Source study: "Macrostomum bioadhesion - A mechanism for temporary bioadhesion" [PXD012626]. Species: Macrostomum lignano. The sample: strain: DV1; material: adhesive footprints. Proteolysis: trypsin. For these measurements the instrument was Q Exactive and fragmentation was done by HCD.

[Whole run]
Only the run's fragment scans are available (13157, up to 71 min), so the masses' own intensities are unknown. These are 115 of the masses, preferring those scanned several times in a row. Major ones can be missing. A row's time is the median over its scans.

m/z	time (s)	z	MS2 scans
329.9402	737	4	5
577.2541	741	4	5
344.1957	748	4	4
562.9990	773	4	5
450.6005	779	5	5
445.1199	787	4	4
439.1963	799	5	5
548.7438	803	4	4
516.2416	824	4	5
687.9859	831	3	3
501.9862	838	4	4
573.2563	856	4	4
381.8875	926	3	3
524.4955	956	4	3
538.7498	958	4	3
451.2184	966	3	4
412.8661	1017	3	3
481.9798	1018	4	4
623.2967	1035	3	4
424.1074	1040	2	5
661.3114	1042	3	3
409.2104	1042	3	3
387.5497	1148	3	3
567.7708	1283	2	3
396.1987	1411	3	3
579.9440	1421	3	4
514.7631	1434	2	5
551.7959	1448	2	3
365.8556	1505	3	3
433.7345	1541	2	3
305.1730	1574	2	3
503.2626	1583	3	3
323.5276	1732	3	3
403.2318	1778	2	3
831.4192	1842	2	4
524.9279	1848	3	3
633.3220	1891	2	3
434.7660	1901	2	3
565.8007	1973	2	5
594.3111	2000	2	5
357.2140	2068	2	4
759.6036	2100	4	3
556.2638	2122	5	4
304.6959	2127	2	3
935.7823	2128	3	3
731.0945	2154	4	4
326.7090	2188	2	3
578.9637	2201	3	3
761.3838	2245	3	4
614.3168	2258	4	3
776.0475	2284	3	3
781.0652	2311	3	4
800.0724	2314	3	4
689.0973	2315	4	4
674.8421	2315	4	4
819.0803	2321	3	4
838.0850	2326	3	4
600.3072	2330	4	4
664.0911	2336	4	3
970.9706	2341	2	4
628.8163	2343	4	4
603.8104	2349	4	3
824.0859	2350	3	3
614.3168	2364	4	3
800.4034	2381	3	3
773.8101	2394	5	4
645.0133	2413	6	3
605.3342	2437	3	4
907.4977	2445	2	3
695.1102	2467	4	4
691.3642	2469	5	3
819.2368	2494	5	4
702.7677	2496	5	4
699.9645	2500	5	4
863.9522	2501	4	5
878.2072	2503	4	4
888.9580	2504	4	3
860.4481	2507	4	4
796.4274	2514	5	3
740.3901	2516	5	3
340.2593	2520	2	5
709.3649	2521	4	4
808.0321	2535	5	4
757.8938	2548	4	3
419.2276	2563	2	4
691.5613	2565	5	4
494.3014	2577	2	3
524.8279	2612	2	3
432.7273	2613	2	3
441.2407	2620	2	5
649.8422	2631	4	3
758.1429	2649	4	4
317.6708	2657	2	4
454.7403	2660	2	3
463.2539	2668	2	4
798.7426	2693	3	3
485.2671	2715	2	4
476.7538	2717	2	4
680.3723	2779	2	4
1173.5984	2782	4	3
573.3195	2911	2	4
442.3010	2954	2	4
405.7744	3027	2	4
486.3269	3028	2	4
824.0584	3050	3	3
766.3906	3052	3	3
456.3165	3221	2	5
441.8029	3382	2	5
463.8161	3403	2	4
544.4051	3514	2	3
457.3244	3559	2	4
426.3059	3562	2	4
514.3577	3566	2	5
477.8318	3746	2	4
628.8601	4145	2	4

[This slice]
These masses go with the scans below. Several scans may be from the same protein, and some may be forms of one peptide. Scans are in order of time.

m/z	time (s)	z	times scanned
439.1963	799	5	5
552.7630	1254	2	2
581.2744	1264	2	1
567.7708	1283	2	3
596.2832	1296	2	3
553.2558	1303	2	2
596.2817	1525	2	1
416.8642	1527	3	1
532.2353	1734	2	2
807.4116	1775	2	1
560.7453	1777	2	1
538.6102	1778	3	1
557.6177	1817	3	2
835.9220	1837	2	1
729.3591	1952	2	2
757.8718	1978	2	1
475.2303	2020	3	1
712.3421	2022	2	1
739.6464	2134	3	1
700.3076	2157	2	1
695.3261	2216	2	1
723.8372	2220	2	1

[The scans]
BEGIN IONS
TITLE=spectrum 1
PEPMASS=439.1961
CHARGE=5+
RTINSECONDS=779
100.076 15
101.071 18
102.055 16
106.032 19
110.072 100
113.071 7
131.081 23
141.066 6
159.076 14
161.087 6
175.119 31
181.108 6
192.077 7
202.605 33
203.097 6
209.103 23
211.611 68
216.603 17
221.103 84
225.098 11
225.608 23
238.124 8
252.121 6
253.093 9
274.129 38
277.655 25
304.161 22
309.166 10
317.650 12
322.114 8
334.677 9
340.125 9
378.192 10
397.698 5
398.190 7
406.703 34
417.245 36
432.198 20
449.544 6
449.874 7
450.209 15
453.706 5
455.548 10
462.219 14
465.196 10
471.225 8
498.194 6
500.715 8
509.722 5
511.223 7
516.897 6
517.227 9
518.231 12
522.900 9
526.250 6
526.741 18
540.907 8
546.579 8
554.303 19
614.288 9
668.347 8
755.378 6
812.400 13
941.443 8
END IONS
Interpreted peaks: y1 +R 175.119, y2 +E 304.161, y3 +L 417.245, y4 +H 554.303, y4++ 277.655, y5 +N 668.347, y5++ 334.677, y6 +S 755.378, y6++ 378.192, y7 +G 812.400, y7++ 406.703, y8 +E 941.443, y8++ 471.225, y11++ +SAQ 614.288, b2 +AH 209.103, y7-H2O++ 397.698, y7-NH3++ 398.190, y8-H2O++ 462.219, y9-H2O++ 526.250, y9-NH3++ 526.741, a2 181.108, int. GT-CO 131.081, int. GT-H2O 141.066, int. GT 159.076, imm(Q) 101.071, imm(E) 102.055, imm(H) 110.072
Peptide: AHMGTASDH[Carbamidomethyl]SAQEGSNHLER (0.55); alternatively AHMGTASD[Carbamidomethyl]HSAQEGSNHLER (0.05); alternatively something unlisted (0.40)
From: WSC domain-containing protein (BOX15_Mlig032065g1, A0A267G580), if the peptide is right

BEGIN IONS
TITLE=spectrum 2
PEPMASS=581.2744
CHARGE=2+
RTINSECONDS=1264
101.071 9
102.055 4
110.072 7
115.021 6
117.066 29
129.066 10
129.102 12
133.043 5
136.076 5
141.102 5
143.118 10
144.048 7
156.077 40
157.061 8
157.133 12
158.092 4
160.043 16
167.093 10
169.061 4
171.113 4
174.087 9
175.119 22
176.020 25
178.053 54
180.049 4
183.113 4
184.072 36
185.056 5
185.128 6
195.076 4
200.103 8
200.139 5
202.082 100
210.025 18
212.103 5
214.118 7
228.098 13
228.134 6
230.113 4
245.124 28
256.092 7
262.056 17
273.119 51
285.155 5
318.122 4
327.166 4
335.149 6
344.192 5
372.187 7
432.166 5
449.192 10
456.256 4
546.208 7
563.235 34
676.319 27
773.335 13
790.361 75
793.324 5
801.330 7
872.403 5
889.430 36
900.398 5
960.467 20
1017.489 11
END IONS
Interpreted peaks: y1 +R 175.119, y2 +C[Carbamidomethyl] 335.149, y3 +N 449.192, y4 +N 563.235, y5 +L 676.319, y6 +N 790.361, y7 +V 889.430, y8 +A 960.467, y9 +G 1017.489, b2 +[Carbamidomethyl]-SG 202.082, b3 +A 273.119, b4 +V 372.187, y1-NH3 158.092, y2-NH3 318.122, y3-NH3 432.166, y4-NH3 546.208, y6-NH3 773.335, y7-NH3 872.403, b2-H2O 184.072, a1 117.066, a2 174.087, a3 245.124, a4 344.192, int. GA-CO 101.071, int. GA 129.066, int. AV-CO 143.118, int. AV 171.113, int. NL-CO 200.139, int. VN 214.118, int. NL 228.134, int. AVN 285.155, imm(C(cam)) 133.043
Peptide: [Carbamidomethyl]-SGAVNLNNC[Carbamidomethyl]R (0.90)
From: WSC domain-containing protein (BOX15_Mlig032065g1, A0A267G580)

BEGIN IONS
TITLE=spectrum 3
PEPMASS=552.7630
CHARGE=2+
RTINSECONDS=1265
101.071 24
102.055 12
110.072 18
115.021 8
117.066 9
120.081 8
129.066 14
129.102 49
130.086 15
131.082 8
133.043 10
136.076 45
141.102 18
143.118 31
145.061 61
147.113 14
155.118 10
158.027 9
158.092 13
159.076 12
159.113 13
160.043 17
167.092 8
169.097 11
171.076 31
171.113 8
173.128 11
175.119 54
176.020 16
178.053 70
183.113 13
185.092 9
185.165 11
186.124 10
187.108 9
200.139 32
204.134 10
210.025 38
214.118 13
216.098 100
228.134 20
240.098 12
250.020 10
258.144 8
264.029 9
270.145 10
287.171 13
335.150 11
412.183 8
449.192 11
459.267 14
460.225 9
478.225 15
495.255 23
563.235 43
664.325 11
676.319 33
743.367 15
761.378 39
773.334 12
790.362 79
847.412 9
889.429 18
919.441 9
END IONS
Compared with scan 2, this peptide measures about 57.02 Da lighter. Recurring here: scan 2's y1, y2, y3, y4, y5, y6 and y7. Moved by the same mass: scan 2's b2 to 145.061, b3 to 216.098.
Interpreted peaks: y1 +R 175.119, y2 +C[Carbamidomethyl] 335.150, y3 +N 449.192, y4 +N 563.235, y5 +L 676.319, y6 +N 790.362, y7 +V 889.429, b2 +SG 145.061, b3 +A 216.098, y1-NH3 158.092, y6-NH3 773.334, b5-NH3 412.183, a2 117.066, int. GAV 228.134, imm(C(cam)) 133.043
Peptide: SGAVNLNNC[Carbamidomethyl]R (0.99)
From: WSC domain-containing protein (BOX15_Mlig032065g1, A0A267G580)

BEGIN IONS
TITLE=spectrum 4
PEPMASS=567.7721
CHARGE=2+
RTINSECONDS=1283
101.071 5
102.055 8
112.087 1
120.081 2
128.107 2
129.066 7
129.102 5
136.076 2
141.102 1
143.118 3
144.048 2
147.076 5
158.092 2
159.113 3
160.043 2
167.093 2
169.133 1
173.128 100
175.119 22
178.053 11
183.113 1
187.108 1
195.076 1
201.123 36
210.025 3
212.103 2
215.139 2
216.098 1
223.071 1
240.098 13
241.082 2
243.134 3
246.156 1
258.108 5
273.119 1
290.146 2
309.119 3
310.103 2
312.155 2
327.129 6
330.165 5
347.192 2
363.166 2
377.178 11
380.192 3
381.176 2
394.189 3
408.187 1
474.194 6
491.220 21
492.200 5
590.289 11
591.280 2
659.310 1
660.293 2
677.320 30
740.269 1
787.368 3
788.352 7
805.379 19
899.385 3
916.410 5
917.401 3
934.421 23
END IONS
Interpreted peaks: y1 +R 175.119, y2 +D 290.146, y3 +S 377.178, y4 +N 491.220, y5 +V 590.289, y6 +S 677.320, y7 +Q 805.379, y8 +E 934.421, b2 +SL 201.123, b3 +E 330.165, y1-NH3 158.092, y2-NH3 273.119, y4-NH3 474.194, y6-H2O 659.310, y6-NH3 660.293, y7-H2O 787.368, y7-NH3 788.352, y7-H2O++ 394.189, y8-H2O 916.410, y8-NH3 917.401, b2-H2O 183.113, b3-H2O 312.155, a2 173.128, int. SV-CO 159.113, int. SV 187.108, int. LE-CO 215.139, int. QS 216.098, int. EQ-H2O 240.098, int. LE 243.134, int. EQ 258.108, imm(Q) 101.071, imm(E) 102.055, imm(R-NH3) 112.087
Peptide: SLEQSVNSDR (0.99)
From: WSC domain-containing protein (BOX15_Mlig032065g1, A0A267G580)

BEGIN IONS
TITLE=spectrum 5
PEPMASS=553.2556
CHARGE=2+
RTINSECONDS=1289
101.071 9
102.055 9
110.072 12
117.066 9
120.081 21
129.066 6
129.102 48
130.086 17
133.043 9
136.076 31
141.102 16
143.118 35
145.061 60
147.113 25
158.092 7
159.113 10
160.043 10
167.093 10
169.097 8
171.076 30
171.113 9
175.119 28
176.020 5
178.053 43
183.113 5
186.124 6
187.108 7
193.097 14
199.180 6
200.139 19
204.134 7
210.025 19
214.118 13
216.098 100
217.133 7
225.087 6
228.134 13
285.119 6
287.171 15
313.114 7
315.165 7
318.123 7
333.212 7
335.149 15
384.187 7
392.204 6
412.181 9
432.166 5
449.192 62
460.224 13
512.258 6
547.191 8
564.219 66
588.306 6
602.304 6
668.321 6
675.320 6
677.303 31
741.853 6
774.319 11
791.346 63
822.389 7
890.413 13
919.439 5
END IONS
Compared with scan 3, the neutral mass is about 0.99 Da heavier. Recurring here: scan 3's b2, b3, y1, y2 and y3. Moved by the same mass: scan 3's y4 to 564.219, y5 to 677.303, y6 to 791.346, y7 to 890.413.
Interpreted peaks: y1 +R 175.119, y2 +C[Carbamidomethyl] 335.149, y3 +N 449.192, y4 +N[Deamidated] 564.219, y5 +L 677.303, y6 +N 791.346, y7 +V 890.413, b2 +SG 145.061, b3 +A 216.098, b4 +V 315.165, y1-NH3 158.092, y2-NH3 318.123, y3-NH3 432.166, y4-NH3 547.191, y6-NH3 774.319, b5-NH3 412.181, a2 117.066, a4 287.171, int. GA-CO 101.071, int. GA 129.066, int. AV-CO 143.118, int. AV 171.113, int. VN-CO 186.124, int. NL-CO 200.139, int. VN 214.118, int. NL 228.134, imm(C(cam)) 133.043
Peptide: SGAVNLN[Deamidated]NC[Carbamidomethyl]R (0.98)
From: WSC domain-containing protein (BOX15_Mlig032065g1, A0A267G580)

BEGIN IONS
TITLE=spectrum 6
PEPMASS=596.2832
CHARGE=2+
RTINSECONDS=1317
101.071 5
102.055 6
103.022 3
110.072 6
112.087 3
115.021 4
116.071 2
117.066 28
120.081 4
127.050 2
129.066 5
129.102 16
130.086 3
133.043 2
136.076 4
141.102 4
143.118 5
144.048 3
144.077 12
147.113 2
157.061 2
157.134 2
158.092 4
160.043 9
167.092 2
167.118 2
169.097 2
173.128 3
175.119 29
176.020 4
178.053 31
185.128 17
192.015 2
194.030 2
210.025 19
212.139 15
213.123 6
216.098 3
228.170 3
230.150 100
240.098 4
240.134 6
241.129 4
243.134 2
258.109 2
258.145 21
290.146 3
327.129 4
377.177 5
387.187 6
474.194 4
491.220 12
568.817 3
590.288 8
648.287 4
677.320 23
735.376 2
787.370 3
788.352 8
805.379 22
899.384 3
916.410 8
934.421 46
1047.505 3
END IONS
Compared with scan 4, the neutral mass is about 57.02 Da heavier. The peaks in common include that scan's y1, y2, y3, y4, y5, y6, y7 and y8. Moved by the same mass: scan 4's b2 to 258.145, b3 to 387.187.
Interpreted peaks: y1 +R 175.119, y2 +D 290.146, y3 +S 377.177, y4 +N 491.220, y5 +V 590.288, y6 +S 677.320, y7 +Q 805.379, y8 +E 934.421, y9 +L 1047.505, b2 +[Carbamidomethyl]-SL 258.145, b3 +E 387.187, y1-NH3 158.092, y4-NH3 474.194, y7-H2O 787.370, y7-NH3 788.352, y8-H2O 916.410, b2-H2O 240.134, a1 117.066, a2 230.150, int. QS 216.098, int. EQ-H2O 240.098, int. LE 243.134, int. EQ 258.109, imm(Q) 101.071, imm(E) 102.055, imm(R-NH3) 112.087
Peptide: [Carbamidomethyl]-SLEQSVNSDR (0.85); alternatively something unlisted (0.15)
From: WSC domain-containing protein (BOX15_Mlig032065g1, A0A267G580)

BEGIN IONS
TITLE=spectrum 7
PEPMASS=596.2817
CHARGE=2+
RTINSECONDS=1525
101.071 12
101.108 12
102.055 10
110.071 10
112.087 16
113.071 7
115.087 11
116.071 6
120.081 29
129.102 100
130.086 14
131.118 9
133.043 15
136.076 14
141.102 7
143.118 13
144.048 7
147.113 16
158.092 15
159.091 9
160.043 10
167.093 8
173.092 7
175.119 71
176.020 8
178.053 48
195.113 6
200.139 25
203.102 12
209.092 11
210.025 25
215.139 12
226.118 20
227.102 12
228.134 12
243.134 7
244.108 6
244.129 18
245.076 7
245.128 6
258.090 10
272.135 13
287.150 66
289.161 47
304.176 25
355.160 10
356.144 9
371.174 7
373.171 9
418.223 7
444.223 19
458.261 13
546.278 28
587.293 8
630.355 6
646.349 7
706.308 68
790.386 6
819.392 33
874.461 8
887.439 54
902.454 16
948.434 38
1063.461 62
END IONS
Interpreted peaks: y1 +R 175.119, y3 +GW 418.223, y5 +GA 546.278, y6 +C[Carbamidomethyl] 706.308, y7 +I 819.392, y8 +E 948.434, y9 +D 1063.461, b2 +KD 244.129, b3 +E 373.171, y1-NH3 158.092, b2-H2O 226.118, b2-NH3 227.102, b3-H2O 355.160, b3-NH3 356.144, a1 101.108, imm(E) 102.055, imm(R-NH3) 112.087, imm(C(cam)) 133.043, imm(W) 159.091
Peptide: KDEIC[Carbamidomethyl]GAGWR (0.99)
From: WSC domain-containing protein (BOX15_Mlig032065g1, A0A267G580)
Apparently also in the isolation window: FRPC[Carbamidomethyl]IVENR (2+), giving y2 289.161, b2 304.176, y5 630.355, y6 790.386, y7 887.439, b7 902.454

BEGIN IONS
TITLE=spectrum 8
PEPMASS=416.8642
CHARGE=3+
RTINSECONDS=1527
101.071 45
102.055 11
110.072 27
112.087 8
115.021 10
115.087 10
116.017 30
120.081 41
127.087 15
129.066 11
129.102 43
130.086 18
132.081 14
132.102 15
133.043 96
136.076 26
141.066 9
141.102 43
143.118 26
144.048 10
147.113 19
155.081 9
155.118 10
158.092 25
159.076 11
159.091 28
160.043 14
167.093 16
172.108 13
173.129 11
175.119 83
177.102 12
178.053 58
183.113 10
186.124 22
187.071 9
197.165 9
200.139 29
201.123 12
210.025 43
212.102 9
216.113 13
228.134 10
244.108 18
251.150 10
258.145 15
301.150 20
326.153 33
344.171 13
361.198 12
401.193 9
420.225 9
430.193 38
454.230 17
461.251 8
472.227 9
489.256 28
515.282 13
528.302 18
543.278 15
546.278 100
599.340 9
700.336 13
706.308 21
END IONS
Relative to scan 7, this peptide measures about 57.02 Da heavier. Recurring here: that scan's y1, y5 and y6. Shifted by that mass: that scan's b2 to 301.150, b3 to 430.193.
Interpreted peaks: y1 +R 175.119, y2 +W 361.198, y4 +AG 489.256, y5 +G 546.278, y6 +C[Carbamidomethyl] 706.308, b1 +[Carbamidomethyl]-K 186.124, b2 +D 301.150, b3 +E 430.193, b4 +I 543.278, y1-NH3 158.092, y2-NH3 344.171, y3-NH3 401.193, y4-NH3 472.227, a4 515.282, imm(E) 102.055, imm(R-NH3) 112.087, imm(C(cam)) 133.043, imm(W) 159.091
Peptide: [Carbamidomethyl]-KDEIC[Carbamidomethyl]GAGWR (0.75); alternatively KD[Carbamidomethyl]EIC[Carbamidomethyl]GAGWR (0.10); alternatively K[Carbamidomethyl]DEIC[Carbamidomethyl]GAGWR (0.05)
From: WSC domain-containing protein (BOX15_Mlig032065g1, A0A267G580)

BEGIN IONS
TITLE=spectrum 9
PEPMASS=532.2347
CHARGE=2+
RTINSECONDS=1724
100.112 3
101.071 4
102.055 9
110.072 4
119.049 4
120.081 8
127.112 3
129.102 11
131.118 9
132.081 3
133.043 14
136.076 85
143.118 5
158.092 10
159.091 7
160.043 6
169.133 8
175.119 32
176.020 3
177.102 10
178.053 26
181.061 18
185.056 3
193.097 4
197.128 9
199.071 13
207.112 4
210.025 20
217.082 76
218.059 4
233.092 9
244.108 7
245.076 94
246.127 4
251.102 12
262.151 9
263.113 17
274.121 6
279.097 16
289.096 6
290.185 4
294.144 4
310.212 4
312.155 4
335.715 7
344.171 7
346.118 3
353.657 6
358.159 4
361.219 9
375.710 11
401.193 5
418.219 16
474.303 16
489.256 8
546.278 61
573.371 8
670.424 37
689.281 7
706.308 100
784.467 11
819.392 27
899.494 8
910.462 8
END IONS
Against scan 7, the neutral mass is about 128.09 Da lighter. The peaks in common include scan 7's y1, y3, y5, y6 and y7. Shifted by that mass: that scan's b3 to 245.076 (b2 here).
Interpreted peaks: y1 +R 175.119, y3 +GW 418.219, y4 +A 489.256, y5 +G 546.278, y6 +C[Carbamidomethyl] 706.308, y6++ 353.657, y7 +I 819.392, b2 +DE 245.076, b3 +I 358.159, y1-NH3 158.092, y2-NH3 344.171, y3-NH3 401.193, y6-NH3 689.281, a2 217.082, int. C[Carbamidomethyl]G 218.059, int. GW 244.108, int. IC[Carbamidomethyl]-CO 246.127, int. IC[Carbamidomethyl] 274.121, int. C[Carbamidomethyl]GA 289.096, int. C[Carbamidomethyl]GAG 346.118, imm(E) 102.055, imm(C(cam)) 133.043, imm(W) 159.091
Peptide: DEIC[Carbamidomethyl]GAGWR (0.99)
From: WSC domain-containing protein (BOX15_Mlig032065g1, A0A267G580)
Apparently also in the isolation window: YDNPVLVSR (2+), giving y2 262.151, b2 279.097, y3 361.219, y4 474.303, y5 573.371, y6 670.424, y7 784.467, y8 899.494

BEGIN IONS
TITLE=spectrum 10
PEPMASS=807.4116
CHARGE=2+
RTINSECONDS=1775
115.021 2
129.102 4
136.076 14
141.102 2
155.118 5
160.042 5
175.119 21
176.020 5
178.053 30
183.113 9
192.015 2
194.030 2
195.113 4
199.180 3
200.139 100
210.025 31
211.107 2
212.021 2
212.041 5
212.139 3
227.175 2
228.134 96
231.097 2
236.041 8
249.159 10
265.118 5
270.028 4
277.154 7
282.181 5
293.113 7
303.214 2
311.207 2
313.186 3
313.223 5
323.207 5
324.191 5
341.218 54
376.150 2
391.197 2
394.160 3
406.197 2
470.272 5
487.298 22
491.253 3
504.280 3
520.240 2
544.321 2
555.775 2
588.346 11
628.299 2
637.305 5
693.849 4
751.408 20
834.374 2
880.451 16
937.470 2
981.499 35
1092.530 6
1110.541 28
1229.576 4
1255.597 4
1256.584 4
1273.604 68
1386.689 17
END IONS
Interpreted peaks: y1 +R 175.119, y2 +K 303.214, y4 +PS 487.298, y5 +T 588.346, y6 +Y 751.408, y7 +E 880.451, y8 +T 981.499, y8++ 491.253, y9 +E 1110.541, y9++ 555.775, y10 +Y 1273.604, y10++ 637.305, y11 +I 1386.689, y11++ 693.849, b2 +NL 228.134, b3 +I 341.218, b4 +Y 504.280, y4-NH3 470.272, y9-H2O 1092.530, y10-H2O 1255.597, y10-NH3 1256.584, y10-H2O++ 628.299, b2-NH3 211.107, b3-H2O 323.207, b3-NH3 324.191, a2 200.139, a3 313.223, int. LI-CO 199.180, int. LI 227.175, int. ET 231.097, int. IY-CO 249.159, int. YT 265.118, int. IY 277.154, int. YE 293.113, int. PSK 313.186, int. YET-H2O 376.150, int. YET 394.160, int. IYE 406.197, imm(Y) 136.076
Peptide: NLIYETEYTPSKR (0.99)
From: WSC domain-containing protein (BOX15_Mlig032065g1, A0A267G580)

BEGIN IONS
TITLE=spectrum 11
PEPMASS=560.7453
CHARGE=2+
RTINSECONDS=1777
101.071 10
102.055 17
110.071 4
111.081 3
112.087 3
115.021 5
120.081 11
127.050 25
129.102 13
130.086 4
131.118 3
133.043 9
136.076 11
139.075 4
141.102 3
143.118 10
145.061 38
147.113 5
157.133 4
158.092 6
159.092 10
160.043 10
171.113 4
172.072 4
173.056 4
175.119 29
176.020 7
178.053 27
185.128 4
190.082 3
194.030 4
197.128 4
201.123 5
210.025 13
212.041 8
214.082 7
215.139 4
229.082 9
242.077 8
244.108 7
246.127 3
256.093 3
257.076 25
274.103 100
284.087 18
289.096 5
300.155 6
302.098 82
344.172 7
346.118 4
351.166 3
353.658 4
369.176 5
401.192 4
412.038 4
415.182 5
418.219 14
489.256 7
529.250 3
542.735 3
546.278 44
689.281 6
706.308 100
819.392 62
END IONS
Relative to scan 9, the neutral mass is about 57.02 Da heavier. The peaks in common include that scan's y1, y3, y4, y5, y6, y6++ and y7. Shifted by that mass: scan 9's b2 to 302.098, b3 to 415.182.
Interpreted peaks: y1 +R 175.119, y3 +GW 418.219, y4 +A 489.256, y5 +G 546.278, y6 +C[Carbamidomethyl] 706.308, y6++ 353.658, y7 +I 819.392, b1 +[Carbamidomethyl]-D 173.056, b2 +E 302.098, b3 +I 415.182, y1-NH3 158.092, y2-NH3 344.172, y3-NH3 401.192, y5-NH3 529.250, y6-NH3 689.281, b2-H2O 284.087, a1 145.061, a2 274.103, int. GW 244.108, int. C[Carbamidomethyl]GA 289.096, int. C[Carbamidomethyl]GAG 346.118, imm(E) 102.055, imm(R-NH3) 112.087, imm(C(cam)) 133.043, imm(W) 159.092
Peptide: [Carbamidomethyl]-DEIC[Carbamidomethyl]GAGWR (0.80); alternatively something unlisted (0.20)
From: WSC domain-containing protein (BOX15_Mlig032065g1, A0A267G580), if the peptide is right

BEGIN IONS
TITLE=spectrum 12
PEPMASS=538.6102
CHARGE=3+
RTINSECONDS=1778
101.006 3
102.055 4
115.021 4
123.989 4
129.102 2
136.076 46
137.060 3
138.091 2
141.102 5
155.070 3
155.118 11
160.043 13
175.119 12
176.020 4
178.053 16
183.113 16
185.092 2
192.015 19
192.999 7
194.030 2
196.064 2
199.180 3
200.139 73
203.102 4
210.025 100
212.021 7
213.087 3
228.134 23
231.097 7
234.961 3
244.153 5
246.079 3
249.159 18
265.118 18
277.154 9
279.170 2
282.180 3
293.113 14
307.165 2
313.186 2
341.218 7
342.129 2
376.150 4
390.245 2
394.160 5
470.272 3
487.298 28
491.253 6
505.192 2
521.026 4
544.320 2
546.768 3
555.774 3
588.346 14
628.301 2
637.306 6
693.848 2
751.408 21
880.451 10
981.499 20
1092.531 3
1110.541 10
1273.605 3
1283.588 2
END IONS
The same neutral mass as scan 10, in a different charge state and at about the same time. Shared peaks include scan 10's y7, y8, y8++, y9, y9++, y10, y10++ and y11++.
Interpreted peaks: y1 +R 175.119, y3 +SK 390.245, y4 +P 487.298, y4++ 244.153, y5 +T 588.346, y6 +Y 751.408, y7 +E 880.451, y8 +T 981.499, y8++ 491.253, y9 +E 1110.541, y9++ 555.774, y10 +Y 1273.605, y10++ 637.306, y11++ +I 693.848, b2 +NL 228.134, b3 +I 341.218, y4-NH3 470.272, y9-H2O 1092.531, y9-H2O++ 546.768, y10-H2O++ 628.301, a2 200.139, int. PS 185.092, int. ET-CO 203.102, int. ET-H2O 213.087, int. ET 231.097, int. IY-CO 249.159, int. YT 265.118, int. IY 277.154, int. YE 293.113, int. PSK 313.186, int. YET-H2O 376.150, int. YET 394.160, imm(E) 102.055, imm(Y) 136.076
Peptide: NLIYETEYTPSKR (0.99)
From: WSC domain-containing protein (BOX15_Mlig032065g1, A0A267G580)

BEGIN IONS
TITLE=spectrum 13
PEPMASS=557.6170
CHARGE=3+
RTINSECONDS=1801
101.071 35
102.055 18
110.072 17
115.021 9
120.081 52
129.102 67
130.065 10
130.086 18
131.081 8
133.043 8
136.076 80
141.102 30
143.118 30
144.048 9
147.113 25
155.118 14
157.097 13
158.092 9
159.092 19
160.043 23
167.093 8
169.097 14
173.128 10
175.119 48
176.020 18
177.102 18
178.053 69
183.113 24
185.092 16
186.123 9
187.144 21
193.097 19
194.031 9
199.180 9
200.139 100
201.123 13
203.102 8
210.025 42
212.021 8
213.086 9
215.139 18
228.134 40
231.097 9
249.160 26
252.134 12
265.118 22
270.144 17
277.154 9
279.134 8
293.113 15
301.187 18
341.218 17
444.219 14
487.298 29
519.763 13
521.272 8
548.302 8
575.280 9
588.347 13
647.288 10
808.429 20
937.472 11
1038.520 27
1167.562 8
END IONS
Interpreted peaks: y1 +R 175.119, y4 +PSK 487.298, y5 +T 588.347, y7 +E[Carbamidomethyl]Y 937.472, y8 +T 1038.520, y8++ 519.763, y9 +E 1167.562, b2 +NL 228.134, b3 +I 341.218, y1-NH3 158.092, y9-H2O++ 575.280, a2 200.139, imm(E) 102.055, imm(Y) 136.076
Peptide: NLIYETE[Carbamidomethyl]YTPSKR (0.30); alternatively something unlisted (0.70)
From: WSC domain-containing protein (BOX15_Mlig032065g1, A0A267G580), if the peptide is right

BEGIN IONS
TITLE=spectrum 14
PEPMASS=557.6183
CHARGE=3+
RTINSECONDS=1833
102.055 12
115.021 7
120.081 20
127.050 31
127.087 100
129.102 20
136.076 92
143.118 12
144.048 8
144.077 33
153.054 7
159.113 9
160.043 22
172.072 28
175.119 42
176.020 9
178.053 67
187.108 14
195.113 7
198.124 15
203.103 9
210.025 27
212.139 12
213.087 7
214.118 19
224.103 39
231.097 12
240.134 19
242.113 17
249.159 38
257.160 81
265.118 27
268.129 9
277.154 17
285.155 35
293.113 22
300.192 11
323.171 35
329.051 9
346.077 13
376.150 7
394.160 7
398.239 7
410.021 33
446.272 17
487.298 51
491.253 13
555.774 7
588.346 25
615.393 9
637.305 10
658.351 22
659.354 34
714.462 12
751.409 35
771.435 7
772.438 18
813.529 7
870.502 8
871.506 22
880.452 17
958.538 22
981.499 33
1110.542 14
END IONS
Relative to scan 12, this peptide measures about 57.02 Da heavier. Recurring here: scan 12's y5, y6, y7, y8, y8++, y9, y9++ and y10++. Shifted by that mass: scan 12's b2 to 285.155, b3 to 398.239.
Interpreted peaks: y1 +R 175.119, y4 +PSK 487.298, y5 +T 588.346, y6 +Y 751.409, y7 +E 880.452, y8 +T 981.499, y8++ 491.253, y9 +E 1110.542, y9++ 555.774, y10++ +Y 637.305, b1 +[Carbamidomethyl]-N 172.072, b2 +L 285.155, b3 +I 398.239, b2-NH3 268.129, a1 144.077, a2 257.160, int. YET-H2O 376.150, int. YET 394.160, imm(E) 102.055, imm(Y) 136.076
Peptide: [Carbamidomethyl]-NLIYETEYTPSKR (0.80); alternatively something unlisted (0.20)
From: WSC domain-containing protein (BOX15_Mlig032065g1, A0A267G580), if the peptide is right

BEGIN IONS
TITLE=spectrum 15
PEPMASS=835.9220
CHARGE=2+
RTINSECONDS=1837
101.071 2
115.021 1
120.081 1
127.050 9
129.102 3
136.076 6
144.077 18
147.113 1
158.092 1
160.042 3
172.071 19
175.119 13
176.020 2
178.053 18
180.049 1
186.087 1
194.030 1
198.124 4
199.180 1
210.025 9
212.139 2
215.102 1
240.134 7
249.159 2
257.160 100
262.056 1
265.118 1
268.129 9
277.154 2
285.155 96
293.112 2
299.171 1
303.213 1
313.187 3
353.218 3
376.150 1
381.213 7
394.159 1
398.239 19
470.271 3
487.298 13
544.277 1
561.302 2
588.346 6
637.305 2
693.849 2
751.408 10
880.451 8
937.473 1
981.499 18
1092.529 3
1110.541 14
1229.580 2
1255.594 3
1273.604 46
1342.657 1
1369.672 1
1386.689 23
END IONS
Compared with scan 12, this peptide measures about 57.02 Da heavier. Shared peaks include that scan's y5, y6, y7, y8, y9, y10, y10++ and y11++. Shifted by that mass: that scan's b2 to 285.155, b3 to 398.239.
Interpreted peaks: y1 +R 175.119, y2 +K 303.213, y4 +PS 487.298, y5 +T 588.346, y6 +Y 751.408, y7 +E 880.451, y8 +T 981.499, y9 +E 1110.541, y10 +Y 1273.604, y10++ 637.305, y11 +I 1386.689, y11++ 693.849, b1 +[Carbamidomethyl]-N 172.071, b2 +L 285.155, b3 +I 398.239, b4 +Y 561.302, y1-NH3 158.092, y4-NH3 470.271, y9-H2O 1092.529, y10-H2O 1255.594, y11-NH3 1369.672, b2-NH3 268.129, b3-NH3 381.213, b4-NH3 544.277, a1 144.077, a2 257.160, int. IY-CO 249.159, int. YT 265.118, int. IY 277.154, int. YE 293.112, int. PSK 313.187, int. YET-H2O 376.150, int. YET 394.159, imm(Y) 136.076
Peptide: [Carbamidomethyl]-NLIYETEYTPSKR (0.70); alternatively something unlisted (0.30)
From: WSC domain-containing protein (BOX15_Mlig032065g1, A0A267G580), if the peptide is right

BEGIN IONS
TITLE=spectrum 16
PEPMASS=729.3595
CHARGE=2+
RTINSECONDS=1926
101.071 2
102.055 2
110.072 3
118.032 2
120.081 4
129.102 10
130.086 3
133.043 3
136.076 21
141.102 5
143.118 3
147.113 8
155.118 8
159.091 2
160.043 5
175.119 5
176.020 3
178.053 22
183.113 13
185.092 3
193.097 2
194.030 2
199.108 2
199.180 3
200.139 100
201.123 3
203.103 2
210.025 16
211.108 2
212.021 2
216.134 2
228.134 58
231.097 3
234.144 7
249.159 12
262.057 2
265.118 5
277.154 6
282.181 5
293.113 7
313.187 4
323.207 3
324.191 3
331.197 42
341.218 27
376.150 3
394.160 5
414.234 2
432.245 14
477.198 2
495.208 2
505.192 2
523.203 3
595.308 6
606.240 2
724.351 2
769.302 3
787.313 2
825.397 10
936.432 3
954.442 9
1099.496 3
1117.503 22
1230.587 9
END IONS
Compared with scan 10, this peptide measures about 156.10 Da lighter. The peaks in common include that scan's b2 and b3. Moved by the same mass: scan 10's y2 to 147.113 (y1 here), y4 to 331.197 (y3 here), y5 to 432.245 (y4 here), y6 to 595.308 (y5 here), y7 to 724.351 (y6 here).
Interpreted peaks: y1 +K 147.113, y2 +S 234.144, y3 +P 331.197, y4 +T 432.245, y5 +Y 595.308, y6 +E 724.351, y7 +T 825.397, y8 +E 954.442, y9 +Y 1117.503, y10 +I 1230.587, b2 +NL 228.134, b3 +I 341.218, y1-H2O 129.102, y1-NH3 130.086, y2-H2O 216.134, y3-H2O 313.187, y4-H2O 414.234, y8-H2O 936.432, y9-H2O 1099.496, b2-NH3 211.108, b3-H2O 323.207, b3-NH3 324.191, a2 200.139, int. PS 185.092, int. TP 199.108, int. ET-CO 203.103, int. ET 231.097, int. IY-CO 249.159, int. YT 265.118, int. IY 277.154, int. YE 293.113, int. YET-H2O 376.150, int. YET 394.160, int. TEYT 495.208, int. YETE 523.203, imm(E) 102.055, imm(Y) 136.076
Peptide: NLIYETEYTPSK (0.99)
From: WSC domain-containing protein (BOX15_Mlig032065g1, A0A267G580)

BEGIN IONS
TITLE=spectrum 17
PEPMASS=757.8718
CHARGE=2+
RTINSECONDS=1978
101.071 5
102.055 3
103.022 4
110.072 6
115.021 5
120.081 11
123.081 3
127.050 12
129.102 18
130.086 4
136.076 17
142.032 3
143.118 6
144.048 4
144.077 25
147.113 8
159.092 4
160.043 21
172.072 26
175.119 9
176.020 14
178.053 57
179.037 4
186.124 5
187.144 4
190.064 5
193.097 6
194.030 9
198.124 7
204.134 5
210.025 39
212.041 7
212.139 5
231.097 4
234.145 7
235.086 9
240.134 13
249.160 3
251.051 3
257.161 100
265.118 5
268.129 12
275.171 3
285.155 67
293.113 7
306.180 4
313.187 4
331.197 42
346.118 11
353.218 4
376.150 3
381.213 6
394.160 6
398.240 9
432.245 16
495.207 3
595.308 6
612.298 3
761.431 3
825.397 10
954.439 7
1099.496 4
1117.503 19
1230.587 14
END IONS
Compared with scan 16, the neutral mass is about 57.02 Da heavier. Recurring here: scan 16's y2, y3, y4, y5, y7, y8, y9 and y10. Shifted by that mass: that scan's b2 to 285.155, b3 to 398.240.
Interpreted peaks: y1 +K 147.113, y2 +S 234.145, y3 +P 331.197, y4 +T 432.245, y5 +Y 595.308, y7 +TE 825.397, y8 +E 954.439, y9 +Y 1117.503, y10 +I 1230.587, b1 +[Carbamidomethyl]-N 172.072, b2 +L 285.155, b3 +I 398.240, y1-H2O 129.102, y1-NH3 130.086, y3-H2O 313.187, y9-H2O 1099.496, b2-NH3 268.129, b3-NH3 381.213, a1 144.077, a2 257.161, int. ET 231.097, int. YT 265.118, int. YE 293.113, int. YET-H2O 376.150, int. YET 394.160, int. TEYT 495.207, imm(E) 102.055, imm(Y) 136.076
Peptide: [Carbamidomethyl]-NLIYETEYTPSK (0.80); alternatively something unlisted (0.20)
From: WSC domain-containing protein (BOX15_Mlig032065g1, A0A267G580), if the peptide is right

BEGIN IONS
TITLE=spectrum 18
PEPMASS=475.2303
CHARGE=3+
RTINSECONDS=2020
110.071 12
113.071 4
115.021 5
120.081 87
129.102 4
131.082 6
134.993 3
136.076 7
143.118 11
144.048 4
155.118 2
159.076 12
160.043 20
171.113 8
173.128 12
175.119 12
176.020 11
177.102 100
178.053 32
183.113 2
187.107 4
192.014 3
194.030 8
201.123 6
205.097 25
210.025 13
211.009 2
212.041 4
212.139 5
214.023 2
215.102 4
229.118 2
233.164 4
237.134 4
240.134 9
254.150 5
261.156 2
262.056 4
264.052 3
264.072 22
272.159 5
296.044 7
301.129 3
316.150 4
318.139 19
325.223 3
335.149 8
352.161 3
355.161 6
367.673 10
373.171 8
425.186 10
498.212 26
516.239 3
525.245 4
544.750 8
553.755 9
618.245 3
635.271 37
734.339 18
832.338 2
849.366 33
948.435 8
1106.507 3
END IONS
Interpreted peaks: y1 +R 175.119, y2 +C[Carbamidomethyl] 335.149, y3 +Y 498.212, y4 +H 635.271, y4++ 318.139, y5 +V 734.339, y5++ 367.673, y6 +D 849.366, y6++ 425.186, y7 +V 948.435, y8++ +T 525.245, y9 +G 1106.507, y9++ 553.755, b2 +GF 205.097, y4-NH3 618.245, y6-NH3 832.338, y8-H2O++ 516.239, y9-H2O++ 544.750, a2 177.102, int. GT-CO 131.082, int. LG-CO 143.118, int. GT 159.076, int. LG 171.113, int. TV-CO 173.128, int. TV-H2O 183.113, int. VD-CO 187.107, int. TV 201.123, int. VD 215.102, int. VH 237.134, int. LGT-H2O 254.150, int. LGT 272.159, int. HY 301.129, int. TVD 316.150, int. DVH 352.161, int. GTVD 373.171, imm(H) 110.071, imm(F) 120.081, imm(Y) 136.076
Peptide: GFLGTVDVHYC[Carbamidomethyl]R (0.99)
From: WSC domain-containing protein (BOX15_Mlig032065g1, A0A267G580)

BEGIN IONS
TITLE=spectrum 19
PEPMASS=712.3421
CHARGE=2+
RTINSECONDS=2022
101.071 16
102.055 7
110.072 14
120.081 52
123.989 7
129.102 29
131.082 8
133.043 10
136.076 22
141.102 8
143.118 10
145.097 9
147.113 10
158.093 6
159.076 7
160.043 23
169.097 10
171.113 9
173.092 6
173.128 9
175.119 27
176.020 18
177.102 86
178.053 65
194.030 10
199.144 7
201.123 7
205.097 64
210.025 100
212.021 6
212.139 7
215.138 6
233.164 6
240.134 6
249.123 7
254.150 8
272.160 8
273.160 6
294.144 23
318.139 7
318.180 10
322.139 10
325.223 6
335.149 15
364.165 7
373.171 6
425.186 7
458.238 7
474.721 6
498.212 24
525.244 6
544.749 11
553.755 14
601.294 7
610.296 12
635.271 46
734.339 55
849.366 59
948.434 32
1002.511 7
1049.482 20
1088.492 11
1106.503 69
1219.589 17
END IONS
Same neutral mass as scan 18, in a different charge state and at about the same time. The peaks in common include that scan's y4, y5, y6, y6++, y7, y8++, y9 and y9++.
Interpreted peaks: y1 +R 175.119, y2 +C[Carbamidomethyl] 335.149, y3 +Y 498.212, y4 +H 635.271, y5 +V 734.339, y6 +D 849.366, y6++ 425.186, y7 +V 948.434, y7++ 474.721, y8 +T 1049.482, y8++ 525.244, y9 +G 1106.503, y9++ 553.755, y10 +L 1219.589, y10++ 610.296, b2 +GF 205.097, b3 +L 318.180, y1-NH3 158.093, y9-H2O 1088.492, y9-H2O++ 544.749, y10-H2O++ 601.294, b5-H2O 458.238, a2 177.102, int. GT-CO 131.082, int. LG-CO 143.118, int. GT 159.076, int. LG 171.113, int. TV-CO 173.128, int. TV 201.123, int. LGT-H2O 254.150, int. LGT 272.160, int. GTVD 373.171, imm(H) 110.072, imm(F) 120.081, imm(C(cam)) 133.043, imm(Y) 136.076
Peptide: GFLGTVDVHYC[Carbamidomethyl]R (0.99)
From: WSC domain-containing protein (BOX15_Mlig032065g1, A0A267G580)

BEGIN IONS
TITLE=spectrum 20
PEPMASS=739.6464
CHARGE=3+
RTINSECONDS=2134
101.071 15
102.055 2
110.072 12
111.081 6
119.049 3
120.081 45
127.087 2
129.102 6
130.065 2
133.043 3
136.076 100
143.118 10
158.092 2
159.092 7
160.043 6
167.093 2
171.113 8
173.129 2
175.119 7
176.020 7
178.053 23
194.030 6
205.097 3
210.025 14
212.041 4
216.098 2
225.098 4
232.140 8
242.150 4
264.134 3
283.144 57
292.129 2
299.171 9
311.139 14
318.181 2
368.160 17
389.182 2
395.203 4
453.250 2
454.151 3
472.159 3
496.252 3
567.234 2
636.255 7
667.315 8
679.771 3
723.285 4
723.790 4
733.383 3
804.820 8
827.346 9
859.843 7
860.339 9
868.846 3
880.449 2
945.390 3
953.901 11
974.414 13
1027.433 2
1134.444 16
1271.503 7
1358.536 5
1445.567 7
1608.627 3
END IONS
Interpreted peaks: y1 +R 175.119, y2 +G 232.140, y3 +Y 395.203, y4 +T 496.252, y6 +GN 667.315, y7 +C[Carbamidomethyl] 827.346, y8 +F 974.414, y9 +C[Carbamidomethyl] 1134.444, y10 +H 1271.503, y10++ 636.255, y11 +S 1358.536, y11++ 679.771, y12 +S 1445.567, y12++ 723.285, y13 +Y 1608.627, y13++ 804.820, y14++ +Q 868.846, y16++ +GL 953.901, y17++ +F 1027.433, b2 +YF 311.139, b3 +G 368.160, y1-NH3 158.092, y14-H2O++ 859.843, y14-NH3++ 860.339, y16-NH3++ 945.390, a2 283.144, int. GL-CO 143.118, int. GL 171.113, int. FG 205.097, int. NT 216.098, int. SH 225.098, int. LQ 242.150, int. QY-CO 264.134, int. QY 292.129, int. GLQ 299.171, int. FGL 318.181, int. SSHC[Carbamidomethyl] 472.159, imm(Q) 101.071, imm(H) 110.072, imm(F) 120.081, imm(C(cam)) 133.043, imm(Y) 136.076, y12++ M+1 723.790
Peptide: YFGLQYSSHC[Carbamidomethyl]FC[Carbamidomethyl]GNTYGR (0.99)
From: WSC domain-containing protein (BOX15_Mlig032065g1, A0A267G580)

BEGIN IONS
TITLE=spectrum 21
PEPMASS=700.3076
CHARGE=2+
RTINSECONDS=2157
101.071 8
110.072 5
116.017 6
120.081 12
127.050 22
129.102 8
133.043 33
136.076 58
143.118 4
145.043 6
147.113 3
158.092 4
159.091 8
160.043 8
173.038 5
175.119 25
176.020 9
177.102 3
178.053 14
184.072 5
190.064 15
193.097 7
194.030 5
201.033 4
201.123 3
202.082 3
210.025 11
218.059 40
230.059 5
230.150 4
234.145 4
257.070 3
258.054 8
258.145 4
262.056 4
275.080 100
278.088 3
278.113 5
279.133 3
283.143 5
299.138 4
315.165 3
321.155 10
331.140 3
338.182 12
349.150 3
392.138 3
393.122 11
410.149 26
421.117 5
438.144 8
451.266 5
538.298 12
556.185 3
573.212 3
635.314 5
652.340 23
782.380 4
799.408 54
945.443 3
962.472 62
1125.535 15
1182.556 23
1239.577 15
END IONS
Interpreted peaks: y1 +R 175.119, y2 +Y 338.182, y3 +I 451.266, y4 +S 538.298, y5 +N 652.340, y6 +F 799.408, y7 +Y 962.472, y8 +Y 1125.535, y9 +G 1182.556, y10 +G 1239.577, b2 +C[Carbamidomethyl]G 218.059, b3 +G 275.080, b4 +Y 438.144, y1-NH3 158.092, y2-NH3 321.155, y5-NH3 635.314, y6-NH3 782.380, y7-NH3 945.443, b3-H2O 257.070, a1 133.043, a2 190.064, a4 410.149, int. NS-H2O 184.072, int. SI 201.123, int. NS 202.082, int. GGY 278.113, int. NSI 315.165, int. FNS-H2O 331.140, int. FNS 349.150, imm(F) 120.081, imm(Y) 136.076
Peptide: C[Carbamidomethyl]GGYYFNSIYR (0.99)
From: WSC domain-containing protein (BOX15_Mlig032065g1, A0A267G580)

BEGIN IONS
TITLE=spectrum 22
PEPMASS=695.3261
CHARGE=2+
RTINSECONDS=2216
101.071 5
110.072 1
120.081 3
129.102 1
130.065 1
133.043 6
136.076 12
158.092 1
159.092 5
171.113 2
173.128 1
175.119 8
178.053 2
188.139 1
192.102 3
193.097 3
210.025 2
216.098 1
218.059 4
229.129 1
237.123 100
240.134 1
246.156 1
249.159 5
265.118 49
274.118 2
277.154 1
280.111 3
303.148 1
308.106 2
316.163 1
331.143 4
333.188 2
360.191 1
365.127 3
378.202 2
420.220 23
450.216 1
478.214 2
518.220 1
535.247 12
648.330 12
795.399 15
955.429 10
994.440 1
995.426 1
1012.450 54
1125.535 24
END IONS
Interpreted peaks: y1 +R 175.119, y2 +A 246.156, y3 +S 333.188, y4 +S 420.220, y5 +D 535.247, y6 +I 648.330, y7 +F 795.399, y8 +C[Carbamidomethyl] 955.429, y8++ 478.214, y9 +G 1012.450, y10 +I 1125.535, b2 +TY 265.118, b3 +I 378.202, y1-NH3 158.092, y2-NH3 229.129, y3-NH3 316.163, y5-NH3 518.220, y9-H2O 994.440, y9-NH3 995.426, b3-H2O 360.191, a2 237.123, int. IG 171.113, int. GC[Carbamidomethyl] 218.059, int. YI-CO 249.159, int. YI 277.154, int. C[Carbamidomethyl]F-CO 280.111, int. C[Carbamidomethyl]F 308.106, int. IGC[Carbamidomethyl] 331.143, int. GC[Carbamidomethyl]F 365.127, imm(F) 120.081, imm(C(cam)) 133.043, imm(Y) 136.076
Peptide: TYIGC[Carbamidomethyl]FIDSSAR (0.99)
From: WSC domain-containing protein (BOX15_Mlig032065g1, A0A267G580)

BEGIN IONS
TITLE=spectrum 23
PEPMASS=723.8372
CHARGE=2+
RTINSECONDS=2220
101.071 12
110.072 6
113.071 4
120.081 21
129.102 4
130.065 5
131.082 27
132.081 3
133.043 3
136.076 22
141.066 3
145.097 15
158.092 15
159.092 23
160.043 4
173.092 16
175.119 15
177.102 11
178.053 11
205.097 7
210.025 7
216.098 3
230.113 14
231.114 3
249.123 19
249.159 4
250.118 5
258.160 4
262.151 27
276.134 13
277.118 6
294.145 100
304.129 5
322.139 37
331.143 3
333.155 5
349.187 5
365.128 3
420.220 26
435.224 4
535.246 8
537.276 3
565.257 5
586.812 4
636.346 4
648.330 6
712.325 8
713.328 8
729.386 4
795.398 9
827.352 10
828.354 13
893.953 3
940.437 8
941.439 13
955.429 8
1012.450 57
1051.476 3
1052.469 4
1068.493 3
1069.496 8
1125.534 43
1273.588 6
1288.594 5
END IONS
Compared with scan 22, the neutral mass is about 57.02 Da heavier. Recurring here: scan 22's y1, y4, y5, y6, y7, y8, y9 and y10. Shifted by that mass: that scan's b2 to 322.139, b3 to 435.224.
Interpreted peaks: y1 +R 175.119, y4 +SSA 420.220, y5 +D 535.246, y6 +I 648.330, y7 +F 795.398, y8 +C[Carbamidomethyl] 955.429, y9 +G 1012.450, y10 +I 1125.534, y11 +Y 1288.594, b2 +[Carbamidomethyl]-TY 322.139, b3 +I 435.224, y1-NH3 158.092, b2-H2O 304.129, a1 131.082, a2 294.145, int. IGC[Carbamidomethyl] 331.143, int. GC[Carbamidomethyl]F 365.128, imm(F) 120.081, imm(C(cam)) 133.043, imm(Y) 136.076
Peptide: [Carbamidomethyl]-TYIGC[Carbamidomethyl]FIDSSAR (0.80); alternatively something unlisted (0.20)
From: WSC domain-containing protein (BOX15_Mlig032065g1, A0A267G580), if the peptide is right

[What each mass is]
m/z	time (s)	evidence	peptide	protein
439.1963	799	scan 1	AHMGTASDH[Carbamidomethyl]SAQEGSNHLER (uncertain)	WSC domain-containing protein (A0A267G580), if the peptide is right
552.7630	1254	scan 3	SGAVNLNNC[Carbamidomethyl]R	WSC domain-containing protein (A0A267G580)
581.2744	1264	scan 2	[Carbamidomethyl]-SGAVNLNNC[Carbamidomethyl]R	WSC domain-containing protein (A0A267G580)
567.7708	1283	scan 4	SLEQSVNSDR	WSC domain-containing protein (A0A267G580)
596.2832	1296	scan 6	[Carbamidomethyl]-SLEQSVNSDR	WSC domain-containing protein (A0A267G580)
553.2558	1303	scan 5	SGAVNLN[Deamidated]NC[Carbamidomethyl]R	WSC domain-containing protein (A0A267G580)
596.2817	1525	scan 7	KDEIC[Carbamidomethyl]GAGWR	WSC domain-containing protein (A0A267G580)
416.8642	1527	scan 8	[Carbamidomethyl]-KDEIC[Carbamidomethyl]GAGWR (site uncertain)	WSC domain-containing protein (A0A267G580)
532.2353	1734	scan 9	DEIC[Carbamidomethyl]GAGWR	WSC domain-containing protein (A0A267G580)
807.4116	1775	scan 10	NLIYETEYTPSKR	WSC domain-containing protein (A0A267G580)
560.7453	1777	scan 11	[Carbamidomethyl]-DEIC[Carbamidomethyl]GAGWR (uncertain)	WSC domain-containing protein (A0A267G580), if the peptide is right
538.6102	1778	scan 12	NLIYETEYTPSKR	WSC domain-containing protein (A0A267G580)
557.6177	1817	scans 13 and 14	[Carbamidomethyl]-NLIYETEYTPSKR (uncertain)	WSC domain-containing protein (A0A267G580), if the peptide is right
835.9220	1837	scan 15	[Carbamidomethyl]-NLIYETEYTPSKR (uncertain)	WSC domain-containing protein (A0A267G580), if the peptide is right
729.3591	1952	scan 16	NLIYETEYTPSK	WSC domain-containing protein (A0A267G580)
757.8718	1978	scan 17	[Carbamidomethyl]-NLIYETEYTPSK (uncertain)	WSC domain-containing protein (A0A267G580), if the peptide is right
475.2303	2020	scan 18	GFLGTVDVHYC[Carbamidomethyl]R	WSC domain-containing protein (A0A267G580)
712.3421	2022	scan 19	GFLGTVDVHYC[Carbamidomethyl]R	WSC domain-containing protein (A0A267G580)
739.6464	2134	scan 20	YFGLQYSSHC[Carbamidomethyl]FC[Carbamidomethyl]GNTYGR	WSC domain-containing protein (A0A267G580)
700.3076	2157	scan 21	C[Carbamidomethyl]GGYYFNSIYR	WSC domain-containing protein (A0A267G580)
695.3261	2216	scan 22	TYIGC[Carbamidomethyl]FIDSSAR	WSC domain-containing protein (A0A267G580)
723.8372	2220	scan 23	[Carbamidomethyl]-TYIGC[Carbamidomethyl]FIDSSAR (uncertain)	WSC domain-containing protein (A0A267G580), if the peptide is right

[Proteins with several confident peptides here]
- Scans 2, 3, 4, 5, 6, 7, 8, 9, 10, 12, 16, 18, 19, 20, 21 and 22: 10 peptides of WSC domain-containing protein (BOX15_Mlig032065g1, A0A267G580). These scans cover residues 208-232, 258-275, 292-301, 334-343, 391-401, 426-435 and 465-476 of its 1483 residues. Scans 1, 11, 13, 14, 15, 17 and 23 may belong here too.